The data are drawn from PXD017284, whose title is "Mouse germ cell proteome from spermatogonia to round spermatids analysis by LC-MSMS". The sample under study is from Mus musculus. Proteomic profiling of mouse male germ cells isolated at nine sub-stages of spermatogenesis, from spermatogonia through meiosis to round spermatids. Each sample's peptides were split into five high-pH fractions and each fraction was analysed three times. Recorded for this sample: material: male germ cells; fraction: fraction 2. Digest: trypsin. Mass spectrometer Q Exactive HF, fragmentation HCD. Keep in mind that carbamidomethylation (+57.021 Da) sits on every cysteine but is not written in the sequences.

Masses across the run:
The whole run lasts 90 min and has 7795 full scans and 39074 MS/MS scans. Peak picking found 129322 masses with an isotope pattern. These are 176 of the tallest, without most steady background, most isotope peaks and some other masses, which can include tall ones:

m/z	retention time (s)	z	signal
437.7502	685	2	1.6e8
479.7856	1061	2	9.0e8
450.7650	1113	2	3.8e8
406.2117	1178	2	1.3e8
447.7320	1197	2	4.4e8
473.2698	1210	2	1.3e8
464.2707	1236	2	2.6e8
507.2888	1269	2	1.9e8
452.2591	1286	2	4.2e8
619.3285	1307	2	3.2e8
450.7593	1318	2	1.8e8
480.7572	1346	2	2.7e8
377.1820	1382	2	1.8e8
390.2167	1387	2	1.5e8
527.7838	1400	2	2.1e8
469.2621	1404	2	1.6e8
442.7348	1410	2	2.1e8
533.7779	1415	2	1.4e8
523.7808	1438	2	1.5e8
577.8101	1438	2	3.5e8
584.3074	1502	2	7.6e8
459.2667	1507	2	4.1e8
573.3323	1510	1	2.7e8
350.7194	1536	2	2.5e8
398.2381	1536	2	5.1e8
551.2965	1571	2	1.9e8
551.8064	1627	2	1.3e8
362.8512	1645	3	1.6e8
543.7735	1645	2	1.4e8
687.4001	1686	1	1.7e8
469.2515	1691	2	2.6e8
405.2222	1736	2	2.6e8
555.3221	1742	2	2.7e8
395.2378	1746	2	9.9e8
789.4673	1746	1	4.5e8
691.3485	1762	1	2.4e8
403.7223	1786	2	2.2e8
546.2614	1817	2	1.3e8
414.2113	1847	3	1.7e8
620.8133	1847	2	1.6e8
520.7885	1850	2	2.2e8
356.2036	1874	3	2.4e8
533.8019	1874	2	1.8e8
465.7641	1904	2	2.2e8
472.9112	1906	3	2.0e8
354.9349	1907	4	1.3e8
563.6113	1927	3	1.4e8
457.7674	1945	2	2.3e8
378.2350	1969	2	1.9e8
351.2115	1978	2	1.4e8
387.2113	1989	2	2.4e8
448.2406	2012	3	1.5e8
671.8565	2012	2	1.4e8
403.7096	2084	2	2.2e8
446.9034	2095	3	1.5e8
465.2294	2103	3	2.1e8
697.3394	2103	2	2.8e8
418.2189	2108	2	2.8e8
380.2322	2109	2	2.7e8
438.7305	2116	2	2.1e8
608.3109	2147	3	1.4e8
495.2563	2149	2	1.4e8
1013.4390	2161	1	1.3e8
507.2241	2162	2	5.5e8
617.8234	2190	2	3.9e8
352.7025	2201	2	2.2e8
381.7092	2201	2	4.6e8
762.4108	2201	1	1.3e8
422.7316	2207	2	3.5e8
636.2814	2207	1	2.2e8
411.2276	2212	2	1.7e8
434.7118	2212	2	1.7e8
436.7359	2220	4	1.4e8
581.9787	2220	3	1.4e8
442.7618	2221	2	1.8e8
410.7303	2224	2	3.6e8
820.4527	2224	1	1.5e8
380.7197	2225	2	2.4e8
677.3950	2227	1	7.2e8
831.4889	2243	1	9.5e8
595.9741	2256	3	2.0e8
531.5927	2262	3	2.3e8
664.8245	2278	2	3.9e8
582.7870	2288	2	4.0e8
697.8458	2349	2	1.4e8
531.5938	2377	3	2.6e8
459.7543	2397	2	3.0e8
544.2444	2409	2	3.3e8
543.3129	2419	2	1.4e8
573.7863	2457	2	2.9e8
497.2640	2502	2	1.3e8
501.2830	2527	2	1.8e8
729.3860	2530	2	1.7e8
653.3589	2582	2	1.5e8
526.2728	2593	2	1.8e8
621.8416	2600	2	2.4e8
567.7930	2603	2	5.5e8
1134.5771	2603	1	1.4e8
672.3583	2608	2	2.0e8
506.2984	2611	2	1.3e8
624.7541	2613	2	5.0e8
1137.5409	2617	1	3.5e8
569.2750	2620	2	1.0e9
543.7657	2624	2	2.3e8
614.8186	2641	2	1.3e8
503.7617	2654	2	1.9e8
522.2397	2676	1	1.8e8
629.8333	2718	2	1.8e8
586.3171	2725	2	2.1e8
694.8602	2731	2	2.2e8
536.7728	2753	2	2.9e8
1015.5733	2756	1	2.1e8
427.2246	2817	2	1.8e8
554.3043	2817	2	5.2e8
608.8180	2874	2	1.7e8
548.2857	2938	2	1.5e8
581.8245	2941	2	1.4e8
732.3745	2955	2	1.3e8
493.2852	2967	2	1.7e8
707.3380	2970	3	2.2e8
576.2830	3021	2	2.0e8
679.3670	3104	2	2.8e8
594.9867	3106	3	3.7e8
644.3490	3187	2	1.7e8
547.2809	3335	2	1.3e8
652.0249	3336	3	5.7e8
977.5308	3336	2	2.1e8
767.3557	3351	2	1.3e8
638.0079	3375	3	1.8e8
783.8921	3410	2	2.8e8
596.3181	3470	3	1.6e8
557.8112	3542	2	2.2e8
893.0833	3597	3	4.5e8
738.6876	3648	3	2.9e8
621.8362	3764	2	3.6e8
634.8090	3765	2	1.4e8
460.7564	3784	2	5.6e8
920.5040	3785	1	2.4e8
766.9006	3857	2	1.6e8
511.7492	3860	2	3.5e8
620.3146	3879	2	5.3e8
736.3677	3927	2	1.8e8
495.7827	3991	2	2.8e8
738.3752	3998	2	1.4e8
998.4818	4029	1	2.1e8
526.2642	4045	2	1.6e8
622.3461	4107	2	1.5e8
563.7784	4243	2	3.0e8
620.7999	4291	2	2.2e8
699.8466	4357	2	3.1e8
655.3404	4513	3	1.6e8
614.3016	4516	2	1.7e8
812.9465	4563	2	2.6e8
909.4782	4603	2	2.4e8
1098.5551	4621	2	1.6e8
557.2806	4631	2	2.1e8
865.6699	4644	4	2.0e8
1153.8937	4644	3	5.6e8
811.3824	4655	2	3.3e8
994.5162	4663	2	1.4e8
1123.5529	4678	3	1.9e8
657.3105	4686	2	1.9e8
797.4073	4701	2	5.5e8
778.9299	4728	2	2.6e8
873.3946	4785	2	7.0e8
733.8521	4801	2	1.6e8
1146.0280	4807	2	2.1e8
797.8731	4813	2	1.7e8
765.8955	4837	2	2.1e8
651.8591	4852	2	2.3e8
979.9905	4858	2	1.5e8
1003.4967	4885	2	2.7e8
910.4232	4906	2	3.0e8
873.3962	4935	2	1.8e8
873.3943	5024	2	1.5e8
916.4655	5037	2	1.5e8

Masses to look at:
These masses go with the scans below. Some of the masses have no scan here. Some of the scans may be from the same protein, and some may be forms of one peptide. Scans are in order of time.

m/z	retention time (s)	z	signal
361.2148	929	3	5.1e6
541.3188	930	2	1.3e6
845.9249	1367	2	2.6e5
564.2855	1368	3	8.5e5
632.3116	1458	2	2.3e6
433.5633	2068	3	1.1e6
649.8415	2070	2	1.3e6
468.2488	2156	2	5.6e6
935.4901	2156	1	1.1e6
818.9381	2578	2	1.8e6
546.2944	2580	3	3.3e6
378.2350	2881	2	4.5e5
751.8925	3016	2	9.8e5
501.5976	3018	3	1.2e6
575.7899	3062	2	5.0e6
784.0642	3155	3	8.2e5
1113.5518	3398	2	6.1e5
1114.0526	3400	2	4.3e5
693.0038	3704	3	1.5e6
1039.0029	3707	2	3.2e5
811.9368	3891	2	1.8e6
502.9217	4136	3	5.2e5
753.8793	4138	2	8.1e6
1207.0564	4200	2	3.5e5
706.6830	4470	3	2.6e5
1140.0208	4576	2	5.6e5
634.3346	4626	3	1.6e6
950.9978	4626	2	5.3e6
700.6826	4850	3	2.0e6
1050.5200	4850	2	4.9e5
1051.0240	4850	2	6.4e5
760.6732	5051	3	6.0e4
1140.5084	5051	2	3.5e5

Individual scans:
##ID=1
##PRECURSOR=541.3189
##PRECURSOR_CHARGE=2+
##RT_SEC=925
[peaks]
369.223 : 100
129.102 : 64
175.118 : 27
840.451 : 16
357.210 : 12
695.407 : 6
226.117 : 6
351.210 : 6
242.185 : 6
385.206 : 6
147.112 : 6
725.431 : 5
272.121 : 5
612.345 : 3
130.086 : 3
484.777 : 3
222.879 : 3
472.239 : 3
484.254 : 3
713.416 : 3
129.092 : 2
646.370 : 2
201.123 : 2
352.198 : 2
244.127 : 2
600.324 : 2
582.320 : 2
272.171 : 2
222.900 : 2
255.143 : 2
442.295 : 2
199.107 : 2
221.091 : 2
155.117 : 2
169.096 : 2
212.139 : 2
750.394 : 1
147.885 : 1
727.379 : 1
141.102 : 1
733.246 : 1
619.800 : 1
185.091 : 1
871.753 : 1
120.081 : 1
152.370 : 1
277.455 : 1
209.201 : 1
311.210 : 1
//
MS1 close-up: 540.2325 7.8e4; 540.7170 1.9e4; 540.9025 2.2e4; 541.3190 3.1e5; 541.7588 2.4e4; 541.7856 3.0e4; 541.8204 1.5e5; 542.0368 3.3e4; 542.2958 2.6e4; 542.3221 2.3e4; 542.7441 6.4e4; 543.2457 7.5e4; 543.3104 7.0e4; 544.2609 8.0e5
Suggested sequence: IKDIKDPPR, probability 0.99
Annotated peaks:
y1: 175.12
b2: 242.19
internal KD: 244.13
y2-NH3: 255.14
y2: 272.17
y3-H2O: 351.21
y3-NH3: 352.20
b3: 357.21
y3: 369.22
internal DIKD: 472.24
y4: 484.25
y8 2+: 484.78
y5: 612.35
b6-H2O: 695.41
b6: 713.42
y6: 725.43
y7: 840.45

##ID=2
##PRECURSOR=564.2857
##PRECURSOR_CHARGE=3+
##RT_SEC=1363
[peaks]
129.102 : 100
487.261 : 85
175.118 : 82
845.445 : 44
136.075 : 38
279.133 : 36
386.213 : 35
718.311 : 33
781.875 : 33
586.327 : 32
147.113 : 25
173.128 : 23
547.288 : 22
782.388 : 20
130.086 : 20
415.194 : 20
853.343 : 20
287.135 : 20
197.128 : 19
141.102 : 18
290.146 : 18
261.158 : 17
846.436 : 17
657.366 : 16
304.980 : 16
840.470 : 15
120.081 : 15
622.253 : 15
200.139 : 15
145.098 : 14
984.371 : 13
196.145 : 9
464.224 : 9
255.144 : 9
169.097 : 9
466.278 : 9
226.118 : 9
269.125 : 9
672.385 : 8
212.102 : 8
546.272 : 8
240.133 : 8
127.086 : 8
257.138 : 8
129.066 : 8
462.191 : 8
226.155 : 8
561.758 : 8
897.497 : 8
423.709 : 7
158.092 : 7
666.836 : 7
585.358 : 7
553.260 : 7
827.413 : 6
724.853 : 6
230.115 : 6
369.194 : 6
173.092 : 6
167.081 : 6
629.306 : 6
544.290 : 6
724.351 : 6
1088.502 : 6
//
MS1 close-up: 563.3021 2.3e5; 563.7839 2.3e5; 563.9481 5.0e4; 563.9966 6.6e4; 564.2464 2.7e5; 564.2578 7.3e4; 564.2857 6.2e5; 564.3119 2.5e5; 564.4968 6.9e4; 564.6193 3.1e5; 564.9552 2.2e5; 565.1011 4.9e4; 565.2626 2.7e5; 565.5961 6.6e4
Suggested sequence: KGYRPEN(deam)STAVTGGPR, probability 0.85
Annotated peaks:
immonium Y: 136.08
y1-NH3: 158.09
b2-NH3: 169.10
y1: 175.12
internal GGP: 212.10
y2-NH3: 255.14
y4: 386.21
b7-NH3 2+: 415.19
b7 2+: 423.71
y5: 487.26
b10 2+: 553.26
y6: 586.33
y7: 657.37
y15 2+: 781.88
y9: 845.45
b10-NH3: 1088.50

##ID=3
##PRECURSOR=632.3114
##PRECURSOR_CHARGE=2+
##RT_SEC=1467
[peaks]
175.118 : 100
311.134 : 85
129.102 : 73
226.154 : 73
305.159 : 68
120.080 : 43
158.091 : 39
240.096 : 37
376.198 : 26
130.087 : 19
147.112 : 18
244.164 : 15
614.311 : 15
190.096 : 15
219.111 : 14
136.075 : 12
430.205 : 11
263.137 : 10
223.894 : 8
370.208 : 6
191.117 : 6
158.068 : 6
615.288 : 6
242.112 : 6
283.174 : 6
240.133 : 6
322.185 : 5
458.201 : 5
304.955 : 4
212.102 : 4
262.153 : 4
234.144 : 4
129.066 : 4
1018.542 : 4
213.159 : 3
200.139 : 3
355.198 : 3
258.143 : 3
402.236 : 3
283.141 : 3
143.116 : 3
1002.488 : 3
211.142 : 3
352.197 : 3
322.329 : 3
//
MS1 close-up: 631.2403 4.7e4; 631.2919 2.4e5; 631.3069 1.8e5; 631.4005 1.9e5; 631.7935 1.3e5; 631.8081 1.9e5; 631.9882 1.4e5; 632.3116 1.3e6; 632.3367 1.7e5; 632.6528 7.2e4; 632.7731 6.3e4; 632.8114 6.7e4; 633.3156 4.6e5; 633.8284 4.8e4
Suggested sequence: KACGPTGRSSSR, probability 0.50
Annotated peaks:
y1-NH3: 158.09
y1: 175.12
b2: 200.14
y2: 262.15
b6: 615.29
b10: 1002.49

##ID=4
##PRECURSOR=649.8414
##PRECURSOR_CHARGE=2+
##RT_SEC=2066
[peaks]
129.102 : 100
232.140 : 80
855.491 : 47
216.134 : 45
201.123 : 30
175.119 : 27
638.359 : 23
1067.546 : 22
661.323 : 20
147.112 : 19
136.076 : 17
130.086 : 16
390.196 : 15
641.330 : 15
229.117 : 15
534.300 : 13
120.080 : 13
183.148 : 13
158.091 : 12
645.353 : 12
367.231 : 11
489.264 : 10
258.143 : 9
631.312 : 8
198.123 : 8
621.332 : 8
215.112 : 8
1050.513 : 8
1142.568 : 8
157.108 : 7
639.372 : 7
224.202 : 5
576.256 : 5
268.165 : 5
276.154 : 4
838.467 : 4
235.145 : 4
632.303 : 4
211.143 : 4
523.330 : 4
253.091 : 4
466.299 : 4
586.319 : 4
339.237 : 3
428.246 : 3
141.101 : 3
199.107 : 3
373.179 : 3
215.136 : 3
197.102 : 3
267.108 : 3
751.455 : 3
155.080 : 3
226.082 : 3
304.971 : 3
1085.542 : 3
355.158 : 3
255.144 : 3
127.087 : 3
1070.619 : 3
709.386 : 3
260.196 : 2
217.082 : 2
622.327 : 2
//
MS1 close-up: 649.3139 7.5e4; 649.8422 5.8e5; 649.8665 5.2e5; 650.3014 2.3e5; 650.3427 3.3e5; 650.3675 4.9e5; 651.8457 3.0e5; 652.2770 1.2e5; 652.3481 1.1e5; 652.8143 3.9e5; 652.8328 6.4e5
Suggested sequence: RGPLVDIGSGDGR, probability 0.99
Annotated peaks:
y1-H2O: 157.11
y1-NH3: 158.09
y1: 175.12
b2-NH3: 197.10
y2-NH3: 215.11
y2: 232.14
internal IGS: 258.14
internal GPL: 268.17
internal GPLV: 367.23
b5: 523.33
b6-NH3: 621.33
b6: 638.36
precursor-NH3 2+: 641.33
y7: 661.32
b7: 751.46
b11-NH3: 1050.51
b11: 1067.55
y11: 1085.54
y12: 1142.57
Probably co-isolated: DLSKPIGVVNEK (2+), giving y1 147.11, b2 229.12, y2 276.15, y3 390.20, y4 489.26, y6 645.35, y8 855.49, y10 1070.62

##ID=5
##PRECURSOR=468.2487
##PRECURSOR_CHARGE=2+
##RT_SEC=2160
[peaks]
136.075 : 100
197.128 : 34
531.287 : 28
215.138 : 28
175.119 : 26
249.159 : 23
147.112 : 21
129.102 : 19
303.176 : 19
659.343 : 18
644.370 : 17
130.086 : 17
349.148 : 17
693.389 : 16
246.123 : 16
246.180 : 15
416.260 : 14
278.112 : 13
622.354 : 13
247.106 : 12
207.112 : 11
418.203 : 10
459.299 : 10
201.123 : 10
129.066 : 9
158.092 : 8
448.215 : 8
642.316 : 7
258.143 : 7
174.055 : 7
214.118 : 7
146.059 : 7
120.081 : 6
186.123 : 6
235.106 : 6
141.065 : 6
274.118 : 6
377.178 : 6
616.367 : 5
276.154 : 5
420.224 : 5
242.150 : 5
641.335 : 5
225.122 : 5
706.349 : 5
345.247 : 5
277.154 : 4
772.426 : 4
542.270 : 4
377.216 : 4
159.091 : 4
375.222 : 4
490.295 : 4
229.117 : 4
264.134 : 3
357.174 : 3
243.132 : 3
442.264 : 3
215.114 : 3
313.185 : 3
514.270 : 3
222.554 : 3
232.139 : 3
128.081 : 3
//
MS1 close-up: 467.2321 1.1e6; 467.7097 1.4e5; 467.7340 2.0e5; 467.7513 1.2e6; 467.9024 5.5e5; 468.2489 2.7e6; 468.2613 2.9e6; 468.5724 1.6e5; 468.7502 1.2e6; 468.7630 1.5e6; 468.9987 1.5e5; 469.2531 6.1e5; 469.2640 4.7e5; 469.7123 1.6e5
Suggested sequence: YLQLDAGR, probability 0.99
Annotated peaks:
immonium Y: 136.08
y1-NH3: 158.09
y1: 175.12
y2-NH3: 215.11
y2: 232.14
a2: 249.16
b2: 277.15
y3: 303.18
internal QLD: 357.17
a3: 377.22
y4: 418.20
y5: 531.29
y6-H2O: 641.34
y6-NH3: 642.32
y6: 659.34
y7: 772.43

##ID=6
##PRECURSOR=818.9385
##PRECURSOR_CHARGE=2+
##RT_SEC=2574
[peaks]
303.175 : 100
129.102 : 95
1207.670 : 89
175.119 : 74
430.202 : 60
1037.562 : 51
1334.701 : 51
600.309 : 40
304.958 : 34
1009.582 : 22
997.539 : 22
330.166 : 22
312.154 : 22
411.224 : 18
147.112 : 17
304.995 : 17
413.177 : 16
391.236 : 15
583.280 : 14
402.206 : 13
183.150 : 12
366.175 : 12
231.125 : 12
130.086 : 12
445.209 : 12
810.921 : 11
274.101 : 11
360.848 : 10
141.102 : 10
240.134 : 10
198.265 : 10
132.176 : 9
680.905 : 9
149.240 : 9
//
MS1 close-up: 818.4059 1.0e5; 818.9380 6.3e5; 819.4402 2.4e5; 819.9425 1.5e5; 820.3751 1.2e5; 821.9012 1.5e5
Suggested sequence: SGERPLGGLAVPAEQR, probability 0.90
Annotated peaks:
y1: 175.12
b3: 274.10
y2: 303.18
a4: 402.21
b4-NH3: 413.18
b4: 430.20
y5-NH3: 583.28
y5: 600.31
y10: 997.54
b11: 1037.56
y12: 1207.67
b14: 1334.70

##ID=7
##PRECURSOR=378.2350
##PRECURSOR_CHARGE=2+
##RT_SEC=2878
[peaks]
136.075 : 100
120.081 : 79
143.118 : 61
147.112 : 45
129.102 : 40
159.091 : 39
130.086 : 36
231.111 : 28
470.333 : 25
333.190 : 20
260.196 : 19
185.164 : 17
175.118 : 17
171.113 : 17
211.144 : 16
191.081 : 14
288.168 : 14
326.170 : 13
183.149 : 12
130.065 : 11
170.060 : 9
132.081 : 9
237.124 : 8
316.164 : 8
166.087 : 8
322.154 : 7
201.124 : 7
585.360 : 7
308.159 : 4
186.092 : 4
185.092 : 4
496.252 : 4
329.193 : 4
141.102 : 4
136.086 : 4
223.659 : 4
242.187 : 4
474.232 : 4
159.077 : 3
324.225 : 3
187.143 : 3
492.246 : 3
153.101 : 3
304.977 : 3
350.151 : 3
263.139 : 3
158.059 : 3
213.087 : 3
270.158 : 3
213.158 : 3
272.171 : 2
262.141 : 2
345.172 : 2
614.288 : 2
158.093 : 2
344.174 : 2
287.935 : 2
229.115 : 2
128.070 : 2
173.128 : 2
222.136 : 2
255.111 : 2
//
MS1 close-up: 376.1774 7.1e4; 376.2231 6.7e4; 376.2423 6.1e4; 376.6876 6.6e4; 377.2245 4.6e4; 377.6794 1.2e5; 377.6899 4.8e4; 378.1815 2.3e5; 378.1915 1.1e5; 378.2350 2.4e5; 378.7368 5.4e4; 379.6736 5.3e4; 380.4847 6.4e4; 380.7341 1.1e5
Suggested sequence: GLDPLLK, probability 0.80
Annotated peaks:
y1-H2O: 129.10
y1-NH3: 130.09
a2: 143.12
y1: 147.11
b2-H2O: 153.10
b2: 171.11
y2-H2O: 242.19
y2: 260.20
internal PLL: 324.23
internal LDP: 326.17
y4: 470.33
y5: 585.36

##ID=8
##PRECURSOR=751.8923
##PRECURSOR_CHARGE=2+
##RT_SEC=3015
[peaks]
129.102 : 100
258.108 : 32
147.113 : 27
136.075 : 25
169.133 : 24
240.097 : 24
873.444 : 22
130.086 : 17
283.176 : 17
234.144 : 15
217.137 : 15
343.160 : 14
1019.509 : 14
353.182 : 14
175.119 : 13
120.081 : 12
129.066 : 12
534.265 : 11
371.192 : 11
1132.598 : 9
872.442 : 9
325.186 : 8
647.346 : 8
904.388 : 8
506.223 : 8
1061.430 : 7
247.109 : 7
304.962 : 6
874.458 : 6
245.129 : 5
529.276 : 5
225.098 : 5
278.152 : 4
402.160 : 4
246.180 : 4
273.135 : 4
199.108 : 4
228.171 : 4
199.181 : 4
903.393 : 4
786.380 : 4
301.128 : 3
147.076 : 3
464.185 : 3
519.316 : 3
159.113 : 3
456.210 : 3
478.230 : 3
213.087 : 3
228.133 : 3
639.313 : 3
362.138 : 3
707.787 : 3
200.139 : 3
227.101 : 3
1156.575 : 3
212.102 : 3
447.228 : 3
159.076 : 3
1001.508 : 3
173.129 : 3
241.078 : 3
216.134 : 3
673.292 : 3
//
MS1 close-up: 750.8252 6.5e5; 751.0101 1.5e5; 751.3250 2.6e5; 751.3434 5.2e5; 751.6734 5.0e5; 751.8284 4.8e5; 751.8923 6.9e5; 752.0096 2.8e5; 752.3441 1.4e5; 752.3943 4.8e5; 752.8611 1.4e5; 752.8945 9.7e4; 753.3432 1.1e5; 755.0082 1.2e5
Suggested sequence: EQLLFSHETALSK, probability 0.99
Annotated peaks:
immonium F: 120.08
y1-H2O: 129.10
y1-NH3: 130.09
y1: 147.11
y2-H2O: 216.13
y2: 234.14
b2-H2O: 240.10
b2-NH3: 241.08
b2: 258.11
b3-H2O: 353.18
b3: 371.19
y5: 519.32
b9-H2O 2+: 534.27
y8: 872.44
y9-H2O: 1001.51
y9: 1019.51
y10: 1132.60
b10: 1156.58

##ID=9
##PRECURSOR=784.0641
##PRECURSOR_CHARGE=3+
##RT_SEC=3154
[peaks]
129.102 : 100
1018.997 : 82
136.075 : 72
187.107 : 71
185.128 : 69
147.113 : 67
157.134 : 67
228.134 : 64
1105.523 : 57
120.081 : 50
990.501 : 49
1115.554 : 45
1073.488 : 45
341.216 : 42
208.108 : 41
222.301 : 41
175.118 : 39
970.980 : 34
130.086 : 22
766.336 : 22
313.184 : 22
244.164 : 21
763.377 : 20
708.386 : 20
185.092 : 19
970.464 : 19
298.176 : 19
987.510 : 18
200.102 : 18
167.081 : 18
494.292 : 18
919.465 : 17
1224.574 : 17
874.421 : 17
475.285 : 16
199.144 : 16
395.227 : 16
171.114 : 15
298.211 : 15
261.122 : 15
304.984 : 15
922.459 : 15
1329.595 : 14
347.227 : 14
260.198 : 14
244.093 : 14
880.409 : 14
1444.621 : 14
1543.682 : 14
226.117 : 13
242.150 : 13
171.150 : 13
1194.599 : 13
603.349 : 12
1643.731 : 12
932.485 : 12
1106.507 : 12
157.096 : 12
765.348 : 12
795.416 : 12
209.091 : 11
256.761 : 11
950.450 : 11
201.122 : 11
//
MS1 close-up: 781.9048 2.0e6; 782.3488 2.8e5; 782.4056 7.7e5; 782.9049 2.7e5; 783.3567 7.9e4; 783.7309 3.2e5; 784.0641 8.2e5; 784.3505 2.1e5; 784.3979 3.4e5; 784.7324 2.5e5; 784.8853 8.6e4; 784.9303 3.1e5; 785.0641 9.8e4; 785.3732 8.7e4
Suggested sequence: LAQPPSLVVDSHDAGVCQQSLK selected as M+1, probability 0.99
Annotated peaks:
y1-H2O: 129.10
y1-NH3: 130.09
y1: 147.11
a2: 157.13
b2: 185.13
internal AGV: 228.13
internal DAG: 244.09
y2: 260.20
internal PSL: 298.18
b3: 313.18
y3: 347.23
internal PPSL: 395.23
y4: 475.29
internal PPSLV: 494.29
y5: 603.35
y6: 763.38
y8: 919.47
y18 2+: 970.46
y9: 990.50
y19 2+: 1019.00
y10: 1105.52
y11-H2O: 1224.57
y12: 1329.60
y13: 1444.62
y14: 1543.68

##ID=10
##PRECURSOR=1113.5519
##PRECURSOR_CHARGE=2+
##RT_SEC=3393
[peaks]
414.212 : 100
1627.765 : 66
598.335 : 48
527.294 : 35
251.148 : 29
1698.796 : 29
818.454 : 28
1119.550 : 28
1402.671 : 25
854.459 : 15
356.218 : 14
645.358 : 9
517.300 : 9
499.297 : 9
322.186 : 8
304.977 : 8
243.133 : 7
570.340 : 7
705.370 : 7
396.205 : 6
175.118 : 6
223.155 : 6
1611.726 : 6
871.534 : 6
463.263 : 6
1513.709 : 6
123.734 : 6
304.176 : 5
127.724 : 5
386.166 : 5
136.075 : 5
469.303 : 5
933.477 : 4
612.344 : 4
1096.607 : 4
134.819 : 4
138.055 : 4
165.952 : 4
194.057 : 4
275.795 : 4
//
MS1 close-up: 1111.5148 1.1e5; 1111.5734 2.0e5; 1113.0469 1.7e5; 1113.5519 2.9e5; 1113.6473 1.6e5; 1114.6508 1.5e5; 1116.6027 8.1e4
Suggested sequence: YLHLAPQPADGEDLPAYQAR selected as M+1, probability 0.90
Annotated peaks:
immonium Y: 136.08
y1: 175.12
internal LH-CO: 223.16
internal LH: 251.15
internal HLA: 322.19
b3-H2O: 396.21
b3: 414.21
b4: 527.29
a5: 570.34
b5: 598.34
y6: 705.37
y7: 818.45
y8: 933.48
y10: 1119.55
y13: 1402.67
y14-NH3: 1513.71
y15: 1627.77
y16: 1698.80

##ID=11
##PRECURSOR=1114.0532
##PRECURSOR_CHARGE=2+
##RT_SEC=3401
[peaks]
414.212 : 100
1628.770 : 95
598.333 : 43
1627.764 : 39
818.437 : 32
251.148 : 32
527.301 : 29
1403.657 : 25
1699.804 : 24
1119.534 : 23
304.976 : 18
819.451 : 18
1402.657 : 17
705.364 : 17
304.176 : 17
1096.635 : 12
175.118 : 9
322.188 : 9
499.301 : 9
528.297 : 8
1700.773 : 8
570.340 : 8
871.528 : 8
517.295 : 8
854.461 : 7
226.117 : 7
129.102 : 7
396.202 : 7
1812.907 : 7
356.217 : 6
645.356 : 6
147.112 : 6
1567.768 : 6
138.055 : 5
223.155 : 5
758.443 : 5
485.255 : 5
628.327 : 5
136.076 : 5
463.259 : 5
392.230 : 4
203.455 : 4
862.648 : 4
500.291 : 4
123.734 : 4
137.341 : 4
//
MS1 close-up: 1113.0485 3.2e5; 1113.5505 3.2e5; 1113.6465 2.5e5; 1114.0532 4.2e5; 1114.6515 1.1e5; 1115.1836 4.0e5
Suggested sequence: YLHLAPQPADGEDLPAYQAR selected as M+2, probability 0.90
Annotated peaks:
immonium Y: 136.08
y1: 175.12
internal LH-CO: 223.16
internal PQ: 226.12
internal LH: 251.15
internal HLA: 322.19
b3-H2O: 396.20
b3: 414.21
a4: 499.30
b4: 527.30
a5: 570.34
b5: 598.33
y6: 705.36
y7: 818.44
y10: 1119.53
y13: 1402.66
y13 isotope: 1403.66
y15: 1627.76
y15 isotope: 1628.77

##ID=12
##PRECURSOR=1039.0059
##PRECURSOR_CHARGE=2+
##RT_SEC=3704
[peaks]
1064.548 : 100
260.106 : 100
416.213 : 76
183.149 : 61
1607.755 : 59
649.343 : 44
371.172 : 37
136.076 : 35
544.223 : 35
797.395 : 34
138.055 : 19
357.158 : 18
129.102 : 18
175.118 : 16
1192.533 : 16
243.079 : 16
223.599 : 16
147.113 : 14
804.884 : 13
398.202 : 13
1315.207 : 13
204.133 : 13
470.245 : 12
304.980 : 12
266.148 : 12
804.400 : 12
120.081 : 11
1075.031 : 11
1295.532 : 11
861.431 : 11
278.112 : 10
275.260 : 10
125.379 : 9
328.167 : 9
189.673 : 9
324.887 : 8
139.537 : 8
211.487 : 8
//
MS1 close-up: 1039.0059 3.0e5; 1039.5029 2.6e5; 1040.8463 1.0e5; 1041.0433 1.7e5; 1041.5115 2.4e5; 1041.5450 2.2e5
Suggested sequence: VCPLPTTEDPGLPFHPN(deam)GK, probability 0.90
Annotated peaks:
immonium F: 120.08
y1-H2O: 129.10
y1: 147.11
y2: 204.13
b2: 260.11
b3: 357.16
internal CPL: 371.17
y4-H2O: 398.20
y4: 416.21
b4: 470.25
internal PTTED: 544.22
internal PGLPFH: 649.34
y7: 797.40
y15 2+: 804.40
y10: 1064.55
y15: 1607.76

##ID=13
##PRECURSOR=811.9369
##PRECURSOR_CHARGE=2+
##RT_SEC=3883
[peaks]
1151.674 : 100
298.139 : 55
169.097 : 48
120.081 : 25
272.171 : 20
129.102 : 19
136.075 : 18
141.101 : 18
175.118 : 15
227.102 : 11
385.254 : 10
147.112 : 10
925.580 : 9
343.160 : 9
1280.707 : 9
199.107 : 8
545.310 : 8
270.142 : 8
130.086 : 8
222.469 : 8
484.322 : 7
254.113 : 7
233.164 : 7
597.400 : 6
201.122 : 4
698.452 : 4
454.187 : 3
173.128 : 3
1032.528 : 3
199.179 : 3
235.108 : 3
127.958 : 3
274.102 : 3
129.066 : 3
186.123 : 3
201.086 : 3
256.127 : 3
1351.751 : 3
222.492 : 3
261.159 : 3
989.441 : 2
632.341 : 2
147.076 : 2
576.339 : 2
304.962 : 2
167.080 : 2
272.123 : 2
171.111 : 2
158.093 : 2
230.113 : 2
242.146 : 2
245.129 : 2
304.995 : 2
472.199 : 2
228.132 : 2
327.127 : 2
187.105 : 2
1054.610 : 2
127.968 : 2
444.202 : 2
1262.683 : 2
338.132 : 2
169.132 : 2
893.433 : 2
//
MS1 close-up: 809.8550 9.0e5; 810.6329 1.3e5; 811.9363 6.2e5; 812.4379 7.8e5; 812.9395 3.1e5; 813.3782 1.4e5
Suggested sequence: SSPAEPELNTIVIPR, probability 0.99
Annotated peaks:
internal PA-CO: 141.10
a2: 147.08
y1-NH3: 158.09
internal PA: 169.10
y1: 175.12
internal EP-CO: 199.11
internal AE: 201.09
internal EP: 227.10
internal LN: 228.13
b3-H2O: 254.11
internal SPA: 256.13
b3: 272.12
y2: 272.17
internal PAE: 298.14
b4: 343.16
y3: 385.25
b5-H2O: 454.19
b5: 472.20
y4: 484.32
y10 2+: 576.34
y5: 597.40
y11-NH3 2+: 632.34
y6: 698.45
y8: 925.58
y9: 1054.61
y10: 1151.67
y11: 1280.71
y12: 1351.75

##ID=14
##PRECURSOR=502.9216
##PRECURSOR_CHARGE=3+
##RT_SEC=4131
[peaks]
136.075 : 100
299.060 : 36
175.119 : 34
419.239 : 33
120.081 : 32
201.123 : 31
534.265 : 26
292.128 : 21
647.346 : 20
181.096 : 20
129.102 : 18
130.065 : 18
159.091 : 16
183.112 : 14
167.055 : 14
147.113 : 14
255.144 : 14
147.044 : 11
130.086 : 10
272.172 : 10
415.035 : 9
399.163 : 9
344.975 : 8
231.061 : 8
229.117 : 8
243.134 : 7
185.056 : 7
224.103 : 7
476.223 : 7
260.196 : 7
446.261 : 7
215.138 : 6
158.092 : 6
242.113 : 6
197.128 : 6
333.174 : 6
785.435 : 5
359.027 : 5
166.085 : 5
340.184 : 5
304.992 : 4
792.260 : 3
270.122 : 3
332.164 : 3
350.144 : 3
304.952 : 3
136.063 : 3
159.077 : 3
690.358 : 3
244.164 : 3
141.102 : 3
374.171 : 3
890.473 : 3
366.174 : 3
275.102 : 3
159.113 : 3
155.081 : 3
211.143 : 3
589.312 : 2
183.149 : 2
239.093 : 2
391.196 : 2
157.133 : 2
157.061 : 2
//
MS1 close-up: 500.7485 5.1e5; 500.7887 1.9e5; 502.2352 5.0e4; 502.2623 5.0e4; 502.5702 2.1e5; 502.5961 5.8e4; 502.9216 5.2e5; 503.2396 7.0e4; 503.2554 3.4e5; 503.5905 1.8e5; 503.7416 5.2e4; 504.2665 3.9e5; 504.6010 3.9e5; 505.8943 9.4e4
Suggested sequence: EVYQPGSVLDFPR, probability 0.99
Annotated peaks:
immonium F: 120.08
immonium Y: 136.08
internal PG: 155.08
y1-NH3: 158.09
y1: 175.12
a2: 201.12
internal PGS-H2O: 224.10
b2: 229.12
internal PGS: 242.11
y2-NH3: 255.14
y2: 272.17
internal YQ: 292.13
b3-H2O: 374.17
internal VYQ: 391.20
y3: 419.24
y4: 534.27
y5: 647.35
y8: 890.47

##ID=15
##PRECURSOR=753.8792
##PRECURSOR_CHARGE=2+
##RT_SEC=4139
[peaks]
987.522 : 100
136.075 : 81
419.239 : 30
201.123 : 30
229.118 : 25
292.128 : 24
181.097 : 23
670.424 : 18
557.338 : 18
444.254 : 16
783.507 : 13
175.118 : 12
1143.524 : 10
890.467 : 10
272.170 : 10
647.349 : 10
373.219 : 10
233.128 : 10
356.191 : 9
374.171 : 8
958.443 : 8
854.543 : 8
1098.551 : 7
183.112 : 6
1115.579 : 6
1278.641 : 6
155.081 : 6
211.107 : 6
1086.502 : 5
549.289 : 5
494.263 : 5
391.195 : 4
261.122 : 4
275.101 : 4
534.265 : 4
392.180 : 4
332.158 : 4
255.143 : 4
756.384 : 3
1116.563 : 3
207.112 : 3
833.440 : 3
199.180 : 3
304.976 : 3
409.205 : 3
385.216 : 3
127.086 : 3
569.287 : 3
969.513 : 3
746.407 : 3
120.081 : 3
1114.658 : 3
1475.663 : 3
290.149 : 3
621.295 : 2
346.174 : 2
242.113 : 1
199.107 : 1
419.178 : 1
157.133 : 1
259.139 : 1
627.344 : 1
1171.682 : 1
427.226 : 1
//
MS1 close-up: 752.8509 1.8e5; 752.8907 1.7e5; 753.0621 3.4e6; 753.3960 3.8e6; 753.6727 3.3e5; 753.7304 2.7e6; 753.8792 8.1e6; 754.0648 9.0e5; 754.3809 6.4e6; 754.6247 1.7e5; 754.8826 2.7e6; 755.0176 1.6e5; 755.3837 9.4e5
Same neutral mass as scan 14, in a different charge state and at about the same time. Recurring here: scan 14's b2, y1, y2, y3, y4, y5 and y8.
Suggested sequence: EVYQPGSVLDFPR, probability 0.99
Annotated peaks:
immonium F: 120.08
internal PG-CO: 127.09
immonium Y: 136.08
internal PG: 155.08
y1: 175.12
a2: 201.12
b2-H2O: 211.11
b2: 229.12
internal PGS: 242.11
y2-NH3: 255.14
y2: 272.17
internal YQ: 292.13
b3-H2O: 374.17
internal VYQ: 391.20
b3: 392.18
y3: 419.24
y9 2+: 494.26
y4: 534.27
y10-H2O 2+: 549.29
internal PGSVLD: 569.29
y5: 647.35
y7: 833.44
y8: 890.47
y9-H2O: 969.51
y9: 987.52
y10-NH3: 1098.55
y10: 1115.58
y11: 1278.64
Probably co-isolated: IDRIEESDQGPYAIILAPTR (3+), giving y3 373.22, b3 385.22, y4 444.25, y5 557.34, b5 627.34, y6 670.42, b6 756.38, y7 783.51, y8 854.54, b8 958.44, b9 1086.50, y10 1114.66, b10 1143.52, y11 1171.68

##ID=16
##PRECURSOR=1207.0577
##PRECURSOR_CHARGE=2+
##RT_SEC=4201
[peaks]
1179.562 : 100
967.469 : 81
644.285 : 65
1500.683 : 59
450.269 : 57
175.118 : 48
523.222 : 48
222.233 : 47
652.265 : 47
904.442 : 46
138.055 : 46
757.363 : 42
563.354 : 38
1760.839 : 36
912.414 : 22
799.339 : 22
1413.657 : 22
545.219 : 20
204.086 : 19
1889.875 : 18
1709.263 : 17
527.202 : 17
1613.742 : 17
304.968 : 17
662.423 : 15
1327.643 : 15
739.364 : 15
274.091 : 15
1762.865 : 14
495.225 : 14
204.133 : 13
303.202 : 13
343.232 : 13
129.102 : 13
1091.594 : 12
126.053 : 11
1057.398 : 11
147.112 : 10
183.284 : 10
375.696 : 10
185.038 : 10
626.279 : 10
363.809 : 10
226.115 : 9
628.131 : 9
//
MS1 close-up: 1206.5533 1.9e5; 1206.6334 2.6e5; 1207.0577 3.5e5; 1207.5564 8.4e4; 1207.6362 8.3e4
Suggested sequence: EANAHEFISSFPDGYSTVVGER selected as M+1, probability 0.90
Annotated peaks:
y1: 175.12
a5: 495.23
b5: 523.22
b6: 652.27
b7: 799.34
b8: 912.41
y9: 967.47
y11: 1179.56
y13: 1413.66
y14: 1500.68
y16: 1760.84
y17: 1889.88

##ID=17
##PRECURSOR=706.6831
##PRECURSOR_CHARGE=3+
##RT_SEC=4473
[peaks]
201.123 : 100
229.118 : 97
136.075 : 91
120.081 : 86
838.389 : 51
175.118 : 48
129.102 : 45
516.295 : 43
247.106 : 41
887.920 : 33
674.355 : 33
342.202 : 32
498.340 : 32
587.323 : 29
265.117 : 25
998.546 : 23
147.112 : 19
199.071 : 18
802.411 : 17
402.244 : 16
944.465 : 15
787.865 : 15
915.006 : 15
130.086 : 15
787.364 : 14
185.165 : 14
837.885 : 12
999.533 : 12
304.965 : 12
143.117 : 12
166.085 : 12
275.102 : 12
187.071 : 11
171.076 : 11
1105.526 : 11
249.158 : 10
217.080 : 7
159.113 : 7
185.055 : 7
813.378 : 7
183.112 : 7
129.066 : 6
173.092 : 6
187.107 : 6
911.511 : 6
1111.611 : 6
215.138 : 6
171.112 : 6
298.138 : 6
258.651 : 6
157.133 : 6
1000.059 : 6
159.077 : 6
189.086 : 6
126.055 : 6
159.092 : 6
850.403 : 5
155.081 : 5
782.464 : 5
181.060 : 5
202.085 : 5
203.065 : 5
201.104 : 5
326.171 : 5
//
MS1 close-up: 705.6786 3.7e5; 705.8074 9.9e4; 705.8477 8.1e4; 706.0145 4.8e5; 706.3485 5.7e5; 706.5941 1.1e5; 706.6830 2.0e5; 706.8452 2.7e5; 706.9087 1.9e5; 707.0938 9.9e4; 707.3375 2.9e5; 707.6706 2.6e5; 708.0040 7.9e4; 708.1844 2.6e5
Suggested sequence: ESVEDGM(ox)LQLSEFHPLLR selected as M+2, probability 0.90
Annotated peaks:
immonium F: 120.08
y1: 175.12
a2: 189.09
b2-H2O: 199.07
b2: 217.08
b3-H2O: 298.14
y4: 498.34
y6: 782.46
y7: 911.51
y8: 998.55
y9: 1111.61

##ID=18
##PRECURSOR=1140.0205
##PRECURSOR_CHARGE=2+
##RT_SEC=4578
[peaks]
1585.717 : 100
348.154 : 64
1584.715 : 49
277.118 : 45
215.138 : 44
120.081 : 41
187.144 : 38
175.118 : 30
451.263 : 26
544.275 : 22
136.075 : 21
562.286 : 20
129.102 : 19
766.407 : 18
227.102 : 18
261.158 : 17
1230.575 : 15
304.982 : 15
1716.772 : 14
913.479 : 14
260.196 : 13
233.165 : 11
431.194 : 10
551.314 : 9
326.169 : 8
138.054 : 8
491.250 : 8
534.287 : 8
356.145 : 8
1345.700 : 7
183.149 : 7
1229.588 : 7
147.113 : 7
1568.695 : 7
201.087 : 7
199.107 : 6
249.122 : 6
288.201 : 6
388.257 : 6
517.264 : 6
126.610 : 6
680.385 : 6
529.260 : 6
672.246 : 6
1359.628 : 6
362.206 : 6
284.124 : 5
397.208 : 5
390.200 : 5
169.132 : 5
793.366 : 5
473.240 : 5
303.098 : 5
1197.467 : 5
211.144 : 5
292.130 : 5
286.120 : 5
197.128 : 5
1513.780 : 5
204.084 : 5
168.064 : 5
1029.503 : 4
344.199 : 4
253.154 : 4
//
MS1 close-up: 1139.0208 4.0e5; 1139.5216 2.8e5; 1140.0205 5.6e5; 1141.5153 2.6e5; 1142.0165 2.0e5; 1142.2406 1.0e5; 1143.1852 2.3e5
Suggested sequence: TLFEAMPEESNDFSQYQLK selected as M+2, probability 0.98
Annotated peaks:
immonium F: 120.08
y1-H2O: 129.10
immonium Y: 136.08
y1: 147.11
a2: 187.14
b2-H2O: 197.13
b2: 215.14
y2: 260.20
b3-H2O: 344.20
internal FEA: 348.15
internal PEE: 356.15
b3: 362.21
y3: 388.26
internal LFE: 390.20
b4-H2O: 473.24
b4: 491.25
y4-NH3: 534.29
b5-H2O: 544.28
y4: 551.31
b5: 562.29
internal PEESND: 672.25
y6: 766.41
y7: 913.48
y10: 1229.59
y13: 1584.72
y13 isotope: 1585.72

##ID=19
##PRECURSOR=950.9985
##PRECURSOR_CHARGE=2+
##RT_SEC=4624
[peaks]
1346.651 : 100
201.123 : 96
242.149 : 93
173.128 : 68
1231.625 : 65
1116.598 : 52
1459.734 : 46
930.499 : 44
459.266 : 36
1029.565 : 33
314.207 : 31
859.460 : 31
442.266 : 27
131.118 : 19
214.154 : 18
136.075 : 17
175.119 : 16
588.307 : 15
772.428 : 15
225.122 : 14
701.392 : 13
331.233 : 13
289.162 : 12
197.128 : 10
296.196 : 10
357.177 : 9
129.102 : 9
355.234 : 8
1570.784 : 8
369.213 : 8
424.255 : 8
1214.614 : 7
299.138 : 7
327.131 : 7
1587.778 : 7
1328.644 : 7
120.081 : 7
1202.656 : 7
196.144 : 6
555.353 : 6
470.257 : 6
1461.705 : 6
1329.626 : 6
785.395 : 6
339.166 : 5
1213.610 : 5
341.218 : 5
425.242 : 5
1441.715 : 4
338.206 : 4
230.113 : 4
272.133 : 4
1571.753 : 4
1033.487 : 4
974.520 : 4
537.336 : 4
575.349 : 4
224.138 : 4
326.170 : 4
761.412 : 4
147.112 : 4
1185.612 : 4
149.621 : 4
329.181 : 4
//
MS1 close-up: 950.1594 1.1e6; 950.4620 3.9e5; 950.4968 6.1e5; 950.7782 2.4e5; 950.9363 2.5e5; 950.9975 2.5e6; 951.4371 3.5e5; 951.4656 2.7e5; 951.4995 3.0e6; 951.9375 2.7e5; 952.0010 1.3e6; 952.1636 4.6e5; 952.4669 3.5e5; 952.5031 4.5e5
Suggested sequence: TVLQIDN(deam)SVASALEGINR, probability 0.99
Annotated peaks:
a2: 173.13
y1: 175.12
b2: 201.12
internal LQ-CO: 214.15
internal ASA: 230.11
internal LQ: 242.15
y2-NH3: 272.13
y2: 289.16
b3-H2O: 296.20
b3: 314.21
internal VASA: 329.18
internal VLQ: 341.22
internal LQI: 355.23
internal QID: 357.18
b4-H2O: 424.26
b4-NH3: 425.24
b4: 442.27
y4: 459.27
internal LQID: 470.26
b5-H2O: 537.34
b5: 555.35
y5: 588.31
y6: 701.39
y7: 772.43
b7: 785.40
y8: 859.46
y9: 930.50
y10: 1029.57
y11: 1116.60
y12-H2O: 1213.61
y12-H2O isotope: 1214.61
y12: 1231.63
y13-H2O: 1328.64
y13-NH3: 1329.63
y13: 1346.65
y14-H2O: 1441.72
y14: 1459.73
y15: 1587.78

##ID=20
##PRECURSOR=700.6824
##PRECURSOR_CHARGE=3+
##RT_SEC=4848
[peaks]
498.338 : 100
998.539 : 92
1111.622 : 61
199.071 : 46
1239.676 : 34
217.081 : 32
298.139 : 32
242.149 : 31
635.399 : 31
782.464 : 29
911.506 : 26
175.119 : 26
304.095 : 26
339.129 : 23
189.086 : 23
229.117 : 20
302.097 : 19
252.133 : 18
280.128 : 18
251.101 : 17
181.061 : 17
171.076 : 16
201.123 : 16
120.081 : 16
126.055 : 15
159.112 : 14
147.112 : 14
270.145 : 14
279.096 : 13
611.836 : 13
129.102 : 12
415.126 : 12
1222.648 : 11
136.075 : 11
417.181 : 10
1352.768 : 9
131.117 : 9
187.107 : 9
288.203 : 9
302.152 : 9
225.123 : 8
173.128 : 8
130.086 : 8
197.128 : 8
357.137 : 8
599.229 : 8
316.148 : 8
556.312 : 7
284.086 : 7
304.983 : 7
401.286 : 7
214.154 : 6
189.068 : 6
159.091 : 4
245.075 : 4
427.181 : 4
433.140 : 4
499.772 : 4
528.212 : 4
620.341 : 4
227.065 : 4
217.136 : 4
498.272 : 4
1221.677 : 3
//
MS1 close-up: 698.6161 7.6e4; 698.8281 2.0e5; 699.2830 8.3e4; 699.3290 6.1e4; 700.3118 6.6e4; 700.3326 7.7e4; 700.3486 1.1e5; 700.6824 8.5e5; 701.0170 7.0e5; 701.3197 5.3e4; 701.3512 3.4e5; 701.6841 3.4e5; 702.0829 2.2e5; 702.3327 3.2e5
Suggested sequence: ESVEDGMLQLSEFHPLLR, probability 0.99
Annotated peaks:
immonium F: 120.08
internal SV-CO: 159.11
internal LS-CO: 173.13
y1: 175.12
internal SV: 187.11
internal GM: 189.07
a2: 189.09
b2-H2O: 199.07
internal LS: 201.12
internal LQ-CO: 214.15
b2: 217.08
internal ED-H2O: 227.07
internal VE: 229.12
internal LQ: 242.15
internal ED: 245.08
internal EDG-H2O: 284.09
y2: 288.20
b3-H2O: 298.14
internal EDG: 302.10
internal GML: 302.15
internal DGM: 304.10
b3: 316.15
y3: 401.29
internal DGML: 417.18
b4-H2O: 427.18
internal EDGM: 433.14
y4: 498.34
y8 2+: 499.77
y9 2+: 556.31
b6-H2O: 599.23
y10-NH3 2+: 611.84
y10 2+: 620.34
y5: 635.40
y6: 782.46
y7: 911.51
y8: 998.54
y9: 1111.62
y10-H2O: 1221.68
y10-NH3: 1222.65
y10: 1239.68
y11: 1352.77

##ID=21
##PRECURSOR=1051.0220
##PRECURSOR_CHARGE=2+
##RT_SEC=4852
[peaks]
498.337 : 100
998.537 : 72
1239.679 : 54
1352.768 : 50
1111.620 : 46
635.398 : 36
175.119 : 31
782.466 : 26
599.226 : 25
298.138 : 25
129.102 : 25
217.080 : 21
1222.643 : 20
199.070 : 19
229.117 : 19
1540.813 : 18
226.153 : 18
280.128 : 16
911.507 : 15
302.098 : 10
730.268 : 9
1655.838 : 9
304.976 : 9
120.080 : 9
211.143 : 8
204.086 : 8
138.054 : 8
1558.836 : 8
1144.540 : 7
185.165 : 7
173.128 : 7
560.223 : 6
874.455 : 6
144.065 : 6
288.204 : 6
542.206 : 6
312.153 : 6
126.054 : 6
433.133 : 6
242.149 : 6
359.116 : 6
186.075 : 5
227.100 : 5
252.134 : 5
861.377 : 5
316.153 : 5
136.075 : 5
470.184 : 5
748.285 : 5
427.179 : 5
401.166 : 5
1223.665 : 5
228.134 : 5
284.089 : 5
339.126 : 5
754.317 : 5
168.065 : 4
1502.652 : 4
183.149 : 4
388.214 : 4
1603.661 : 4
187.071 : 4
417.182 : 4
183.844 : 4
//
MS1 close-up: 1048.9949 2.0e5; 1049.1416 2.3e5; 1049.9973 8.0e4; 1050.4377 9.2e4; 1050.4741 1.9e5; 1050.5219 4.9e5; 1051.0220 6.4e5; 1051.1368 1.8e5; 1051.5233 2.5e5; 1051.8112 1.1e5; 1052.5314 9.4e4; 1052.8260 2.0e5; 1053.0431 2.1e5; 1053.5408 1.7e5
Suggested sequence: ESVEDGMLQLSEFHPLLR selected as M+1, probability 0.99
Annotated peaks:
immonium F: 120.08
y1: 175.12
internal PL-CO: 183.15
b2-H2O: 199.07
internal PL: 211.14
b2: 217.08
internal VE: 229.12
internal LQ: 242.15
internal EDG-H2O: 284.09
y2: 288.20
b3-H2O: 298.14
internal EDG: 302.10
b3: 316.15
internal VEDG: 401.17
internal DGML: 417.18
b4-H2O: 427.18
y4: 498.34
b5-H2O: 542.21
b5: 560.22
b6-H2O: 599.23
y5: 635.40
b7-H2O: 730.27
b7: 748.29
y6: 782.47
b8: 861.38
y7: 911.51
y8: 998.54
y9: 1111.62
y10-NH3: 1222.64
y10: 1239.68
y11: 1352.77
y13: 1540.81
y14: 1655.84

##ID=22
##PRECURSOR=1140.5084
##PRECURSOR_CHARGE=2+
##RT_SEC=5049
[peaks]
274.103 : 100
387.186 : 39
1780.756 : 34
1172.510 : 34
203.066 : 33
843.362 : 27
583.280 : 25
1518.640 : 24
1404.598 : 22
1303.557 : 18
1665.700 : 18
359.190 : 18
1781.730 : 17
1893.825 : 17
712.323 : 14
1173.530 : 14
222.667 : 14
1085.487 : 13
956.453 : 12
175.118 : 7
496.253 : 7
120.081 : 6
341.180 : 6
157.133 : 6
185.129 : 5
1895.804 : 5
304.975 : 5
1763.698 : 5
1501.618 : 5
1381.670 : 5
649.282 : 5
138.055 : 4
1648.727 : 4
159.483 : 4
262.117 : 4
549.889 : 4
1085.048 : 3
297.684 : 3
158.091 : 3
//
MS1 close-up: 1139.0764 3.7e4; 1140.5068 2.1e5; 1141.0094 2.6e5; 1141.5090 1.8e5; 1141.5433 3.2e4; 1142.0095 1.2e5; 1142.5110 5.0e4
Suggested sequence: SDAILDFNTMSEIMESGYTR, probability 0.99
Annotated peaks:
immonium F: 120.08
internal AI-CO: 157.13
y1-NH3: 158.09
y1: 175.12
internal AI: 185.13
b2: 203.07
internal FN: 262.12
b3: 274.10
a4: 359.19
b4: 387.19
y4: 496.25
y5: 583.28
y6: 712.32
y7: 843.36
y8: 956.45
y9: 1085.49
y10: 1172.51
y11: 1303.56
y12: 1404.60
y13-NH3: 1501.62
y13: 1518.64
y14: 1665.70
y15-NH3: 1763.70
y15: 1780.76
y16: 1893.83

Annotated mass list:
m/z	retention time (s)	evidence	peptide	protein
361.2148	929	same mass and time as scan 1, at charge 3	IKDIKDPPR	Ascc2
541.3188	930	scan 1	IKDIKDPPR	Ascc2
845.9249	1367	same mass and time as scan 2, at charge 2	KGYRPEN(deam)STAVTGGPR	Ascc2
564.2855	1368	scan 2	KGYRPEN(deam)STAVTGGPR	Ascc2
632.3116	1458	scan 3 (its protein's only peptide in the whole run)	KACGPTGRSSSR (only a guess)	Adgrb1, if the peptide is right (rests on one peptide)
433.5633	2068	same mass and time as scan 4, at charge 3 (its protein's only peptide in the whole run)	RGPLVDIGSGDGR	Atpsckmt (rests on one peptide)
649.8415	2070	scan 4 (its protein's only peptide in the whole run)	RGPLVDIGSGDGR	Atpsckmt (rests on one peptide)
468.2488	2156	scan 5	YLQLDAGR	Rnf31
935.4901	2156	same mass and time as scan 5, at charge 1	YLQLDAGR	Rnf31
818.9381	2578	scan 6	SGERPLGGLAVPAEQR	Tent4b
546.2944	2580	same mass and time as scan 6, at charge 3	SGERPLGGLAVPAEQR	Tent4b
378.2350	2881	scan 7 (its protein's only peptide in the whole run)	GLDPLLK (uncertain)	Ercc5, if the peptide is right (rests on one peptide)
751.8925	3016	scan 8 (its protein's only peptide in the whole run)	EQLLFSHETALSK	Ccdc138 (rests on one peptide)
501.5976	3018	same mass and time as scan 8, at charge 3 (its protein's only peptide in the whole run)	EQLLFSHETALSK	Ccdc138 (rests on one peptide)
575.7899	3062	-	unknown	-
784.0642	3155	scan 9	LAQPPSLVVDSHDAGVCQQSLK selected as M+1	Rnf31
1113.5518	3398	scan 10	YLHLAPQPADGEDLPAYQAR selected as M+1	Rnf31
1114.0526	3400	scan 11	YLHLAPQPADGEDLPAYQAR selected as M+2	Rnf31
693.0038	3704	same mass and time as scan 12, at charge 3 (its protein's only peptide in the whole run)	VCPLPTTEDPGLPFHPN(deam)GK	Lancl2 (rests on one peptide)
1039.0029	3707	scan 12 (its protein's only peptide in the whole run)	VCPLPTTEDPGLPFHPN(deam)GK	Lancl2 (rests on one peptide)
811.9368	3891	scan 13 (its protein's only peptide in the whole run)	SSPAEPELNTIVIPR	Senp6 (rests on one peptide)
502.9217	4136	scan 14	EVYQPGSVLDFPR	Gnl1
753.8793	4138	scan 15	EVYQPGSVLDFPR	Gnl1
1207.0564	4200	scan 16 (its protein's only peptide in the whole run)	EANAHEFISSFPDGYSTVVGER selected as M+1	Abcb8 (rests on one peptide)
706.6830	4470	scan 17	ESVEDGM(ox)LQLSEFHPLLR selected as M+2	Rnf31
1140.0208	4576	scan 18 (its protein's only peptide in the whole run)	TLFEAMPEESNDFSQYQLK selected as M+2	Ercc5 (rests on one peptide)
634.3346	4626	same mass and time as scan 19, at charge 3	TVLQIDN(deam)SVASALEGINR	Tomm34
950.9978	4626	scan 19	TVLQIDN(deam)SVASALEGINR	Tomm34
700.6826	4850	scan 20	ESVEDGMLQLSEFHPLLR	Rnf31
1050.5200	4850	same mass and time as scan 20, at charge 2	ESVEDGMLQLSEFHPLLR	Rnf31
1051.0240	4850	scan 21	ESVEDGMLQLSEFHPLLR selected as M+1	Rnf31
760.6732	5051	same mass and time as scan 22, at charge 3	SDAILDFNTMSEIMESGYTR	Cnnm4
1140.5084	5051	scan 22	SDAILDFNTMSEIMESGYTR	Cnnm4

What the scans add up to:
- Scans 1 and 2: 2 peptides of Activating signal cointegrator 1 complex subunit 2 (Ascc2, Q91WR3). These scans cover residues 411-419 and 692-707 of its 749 residues.
- Scans 5, 9, 10, 11, 17, 20 and 21: 4 peptides of E3 ubiquitin-protein ligase RNF31 (Rnf31, Q924T7). These scans cover residues 47-54, 179-196, 372-393 and 1027-1046 of its 1066 residues.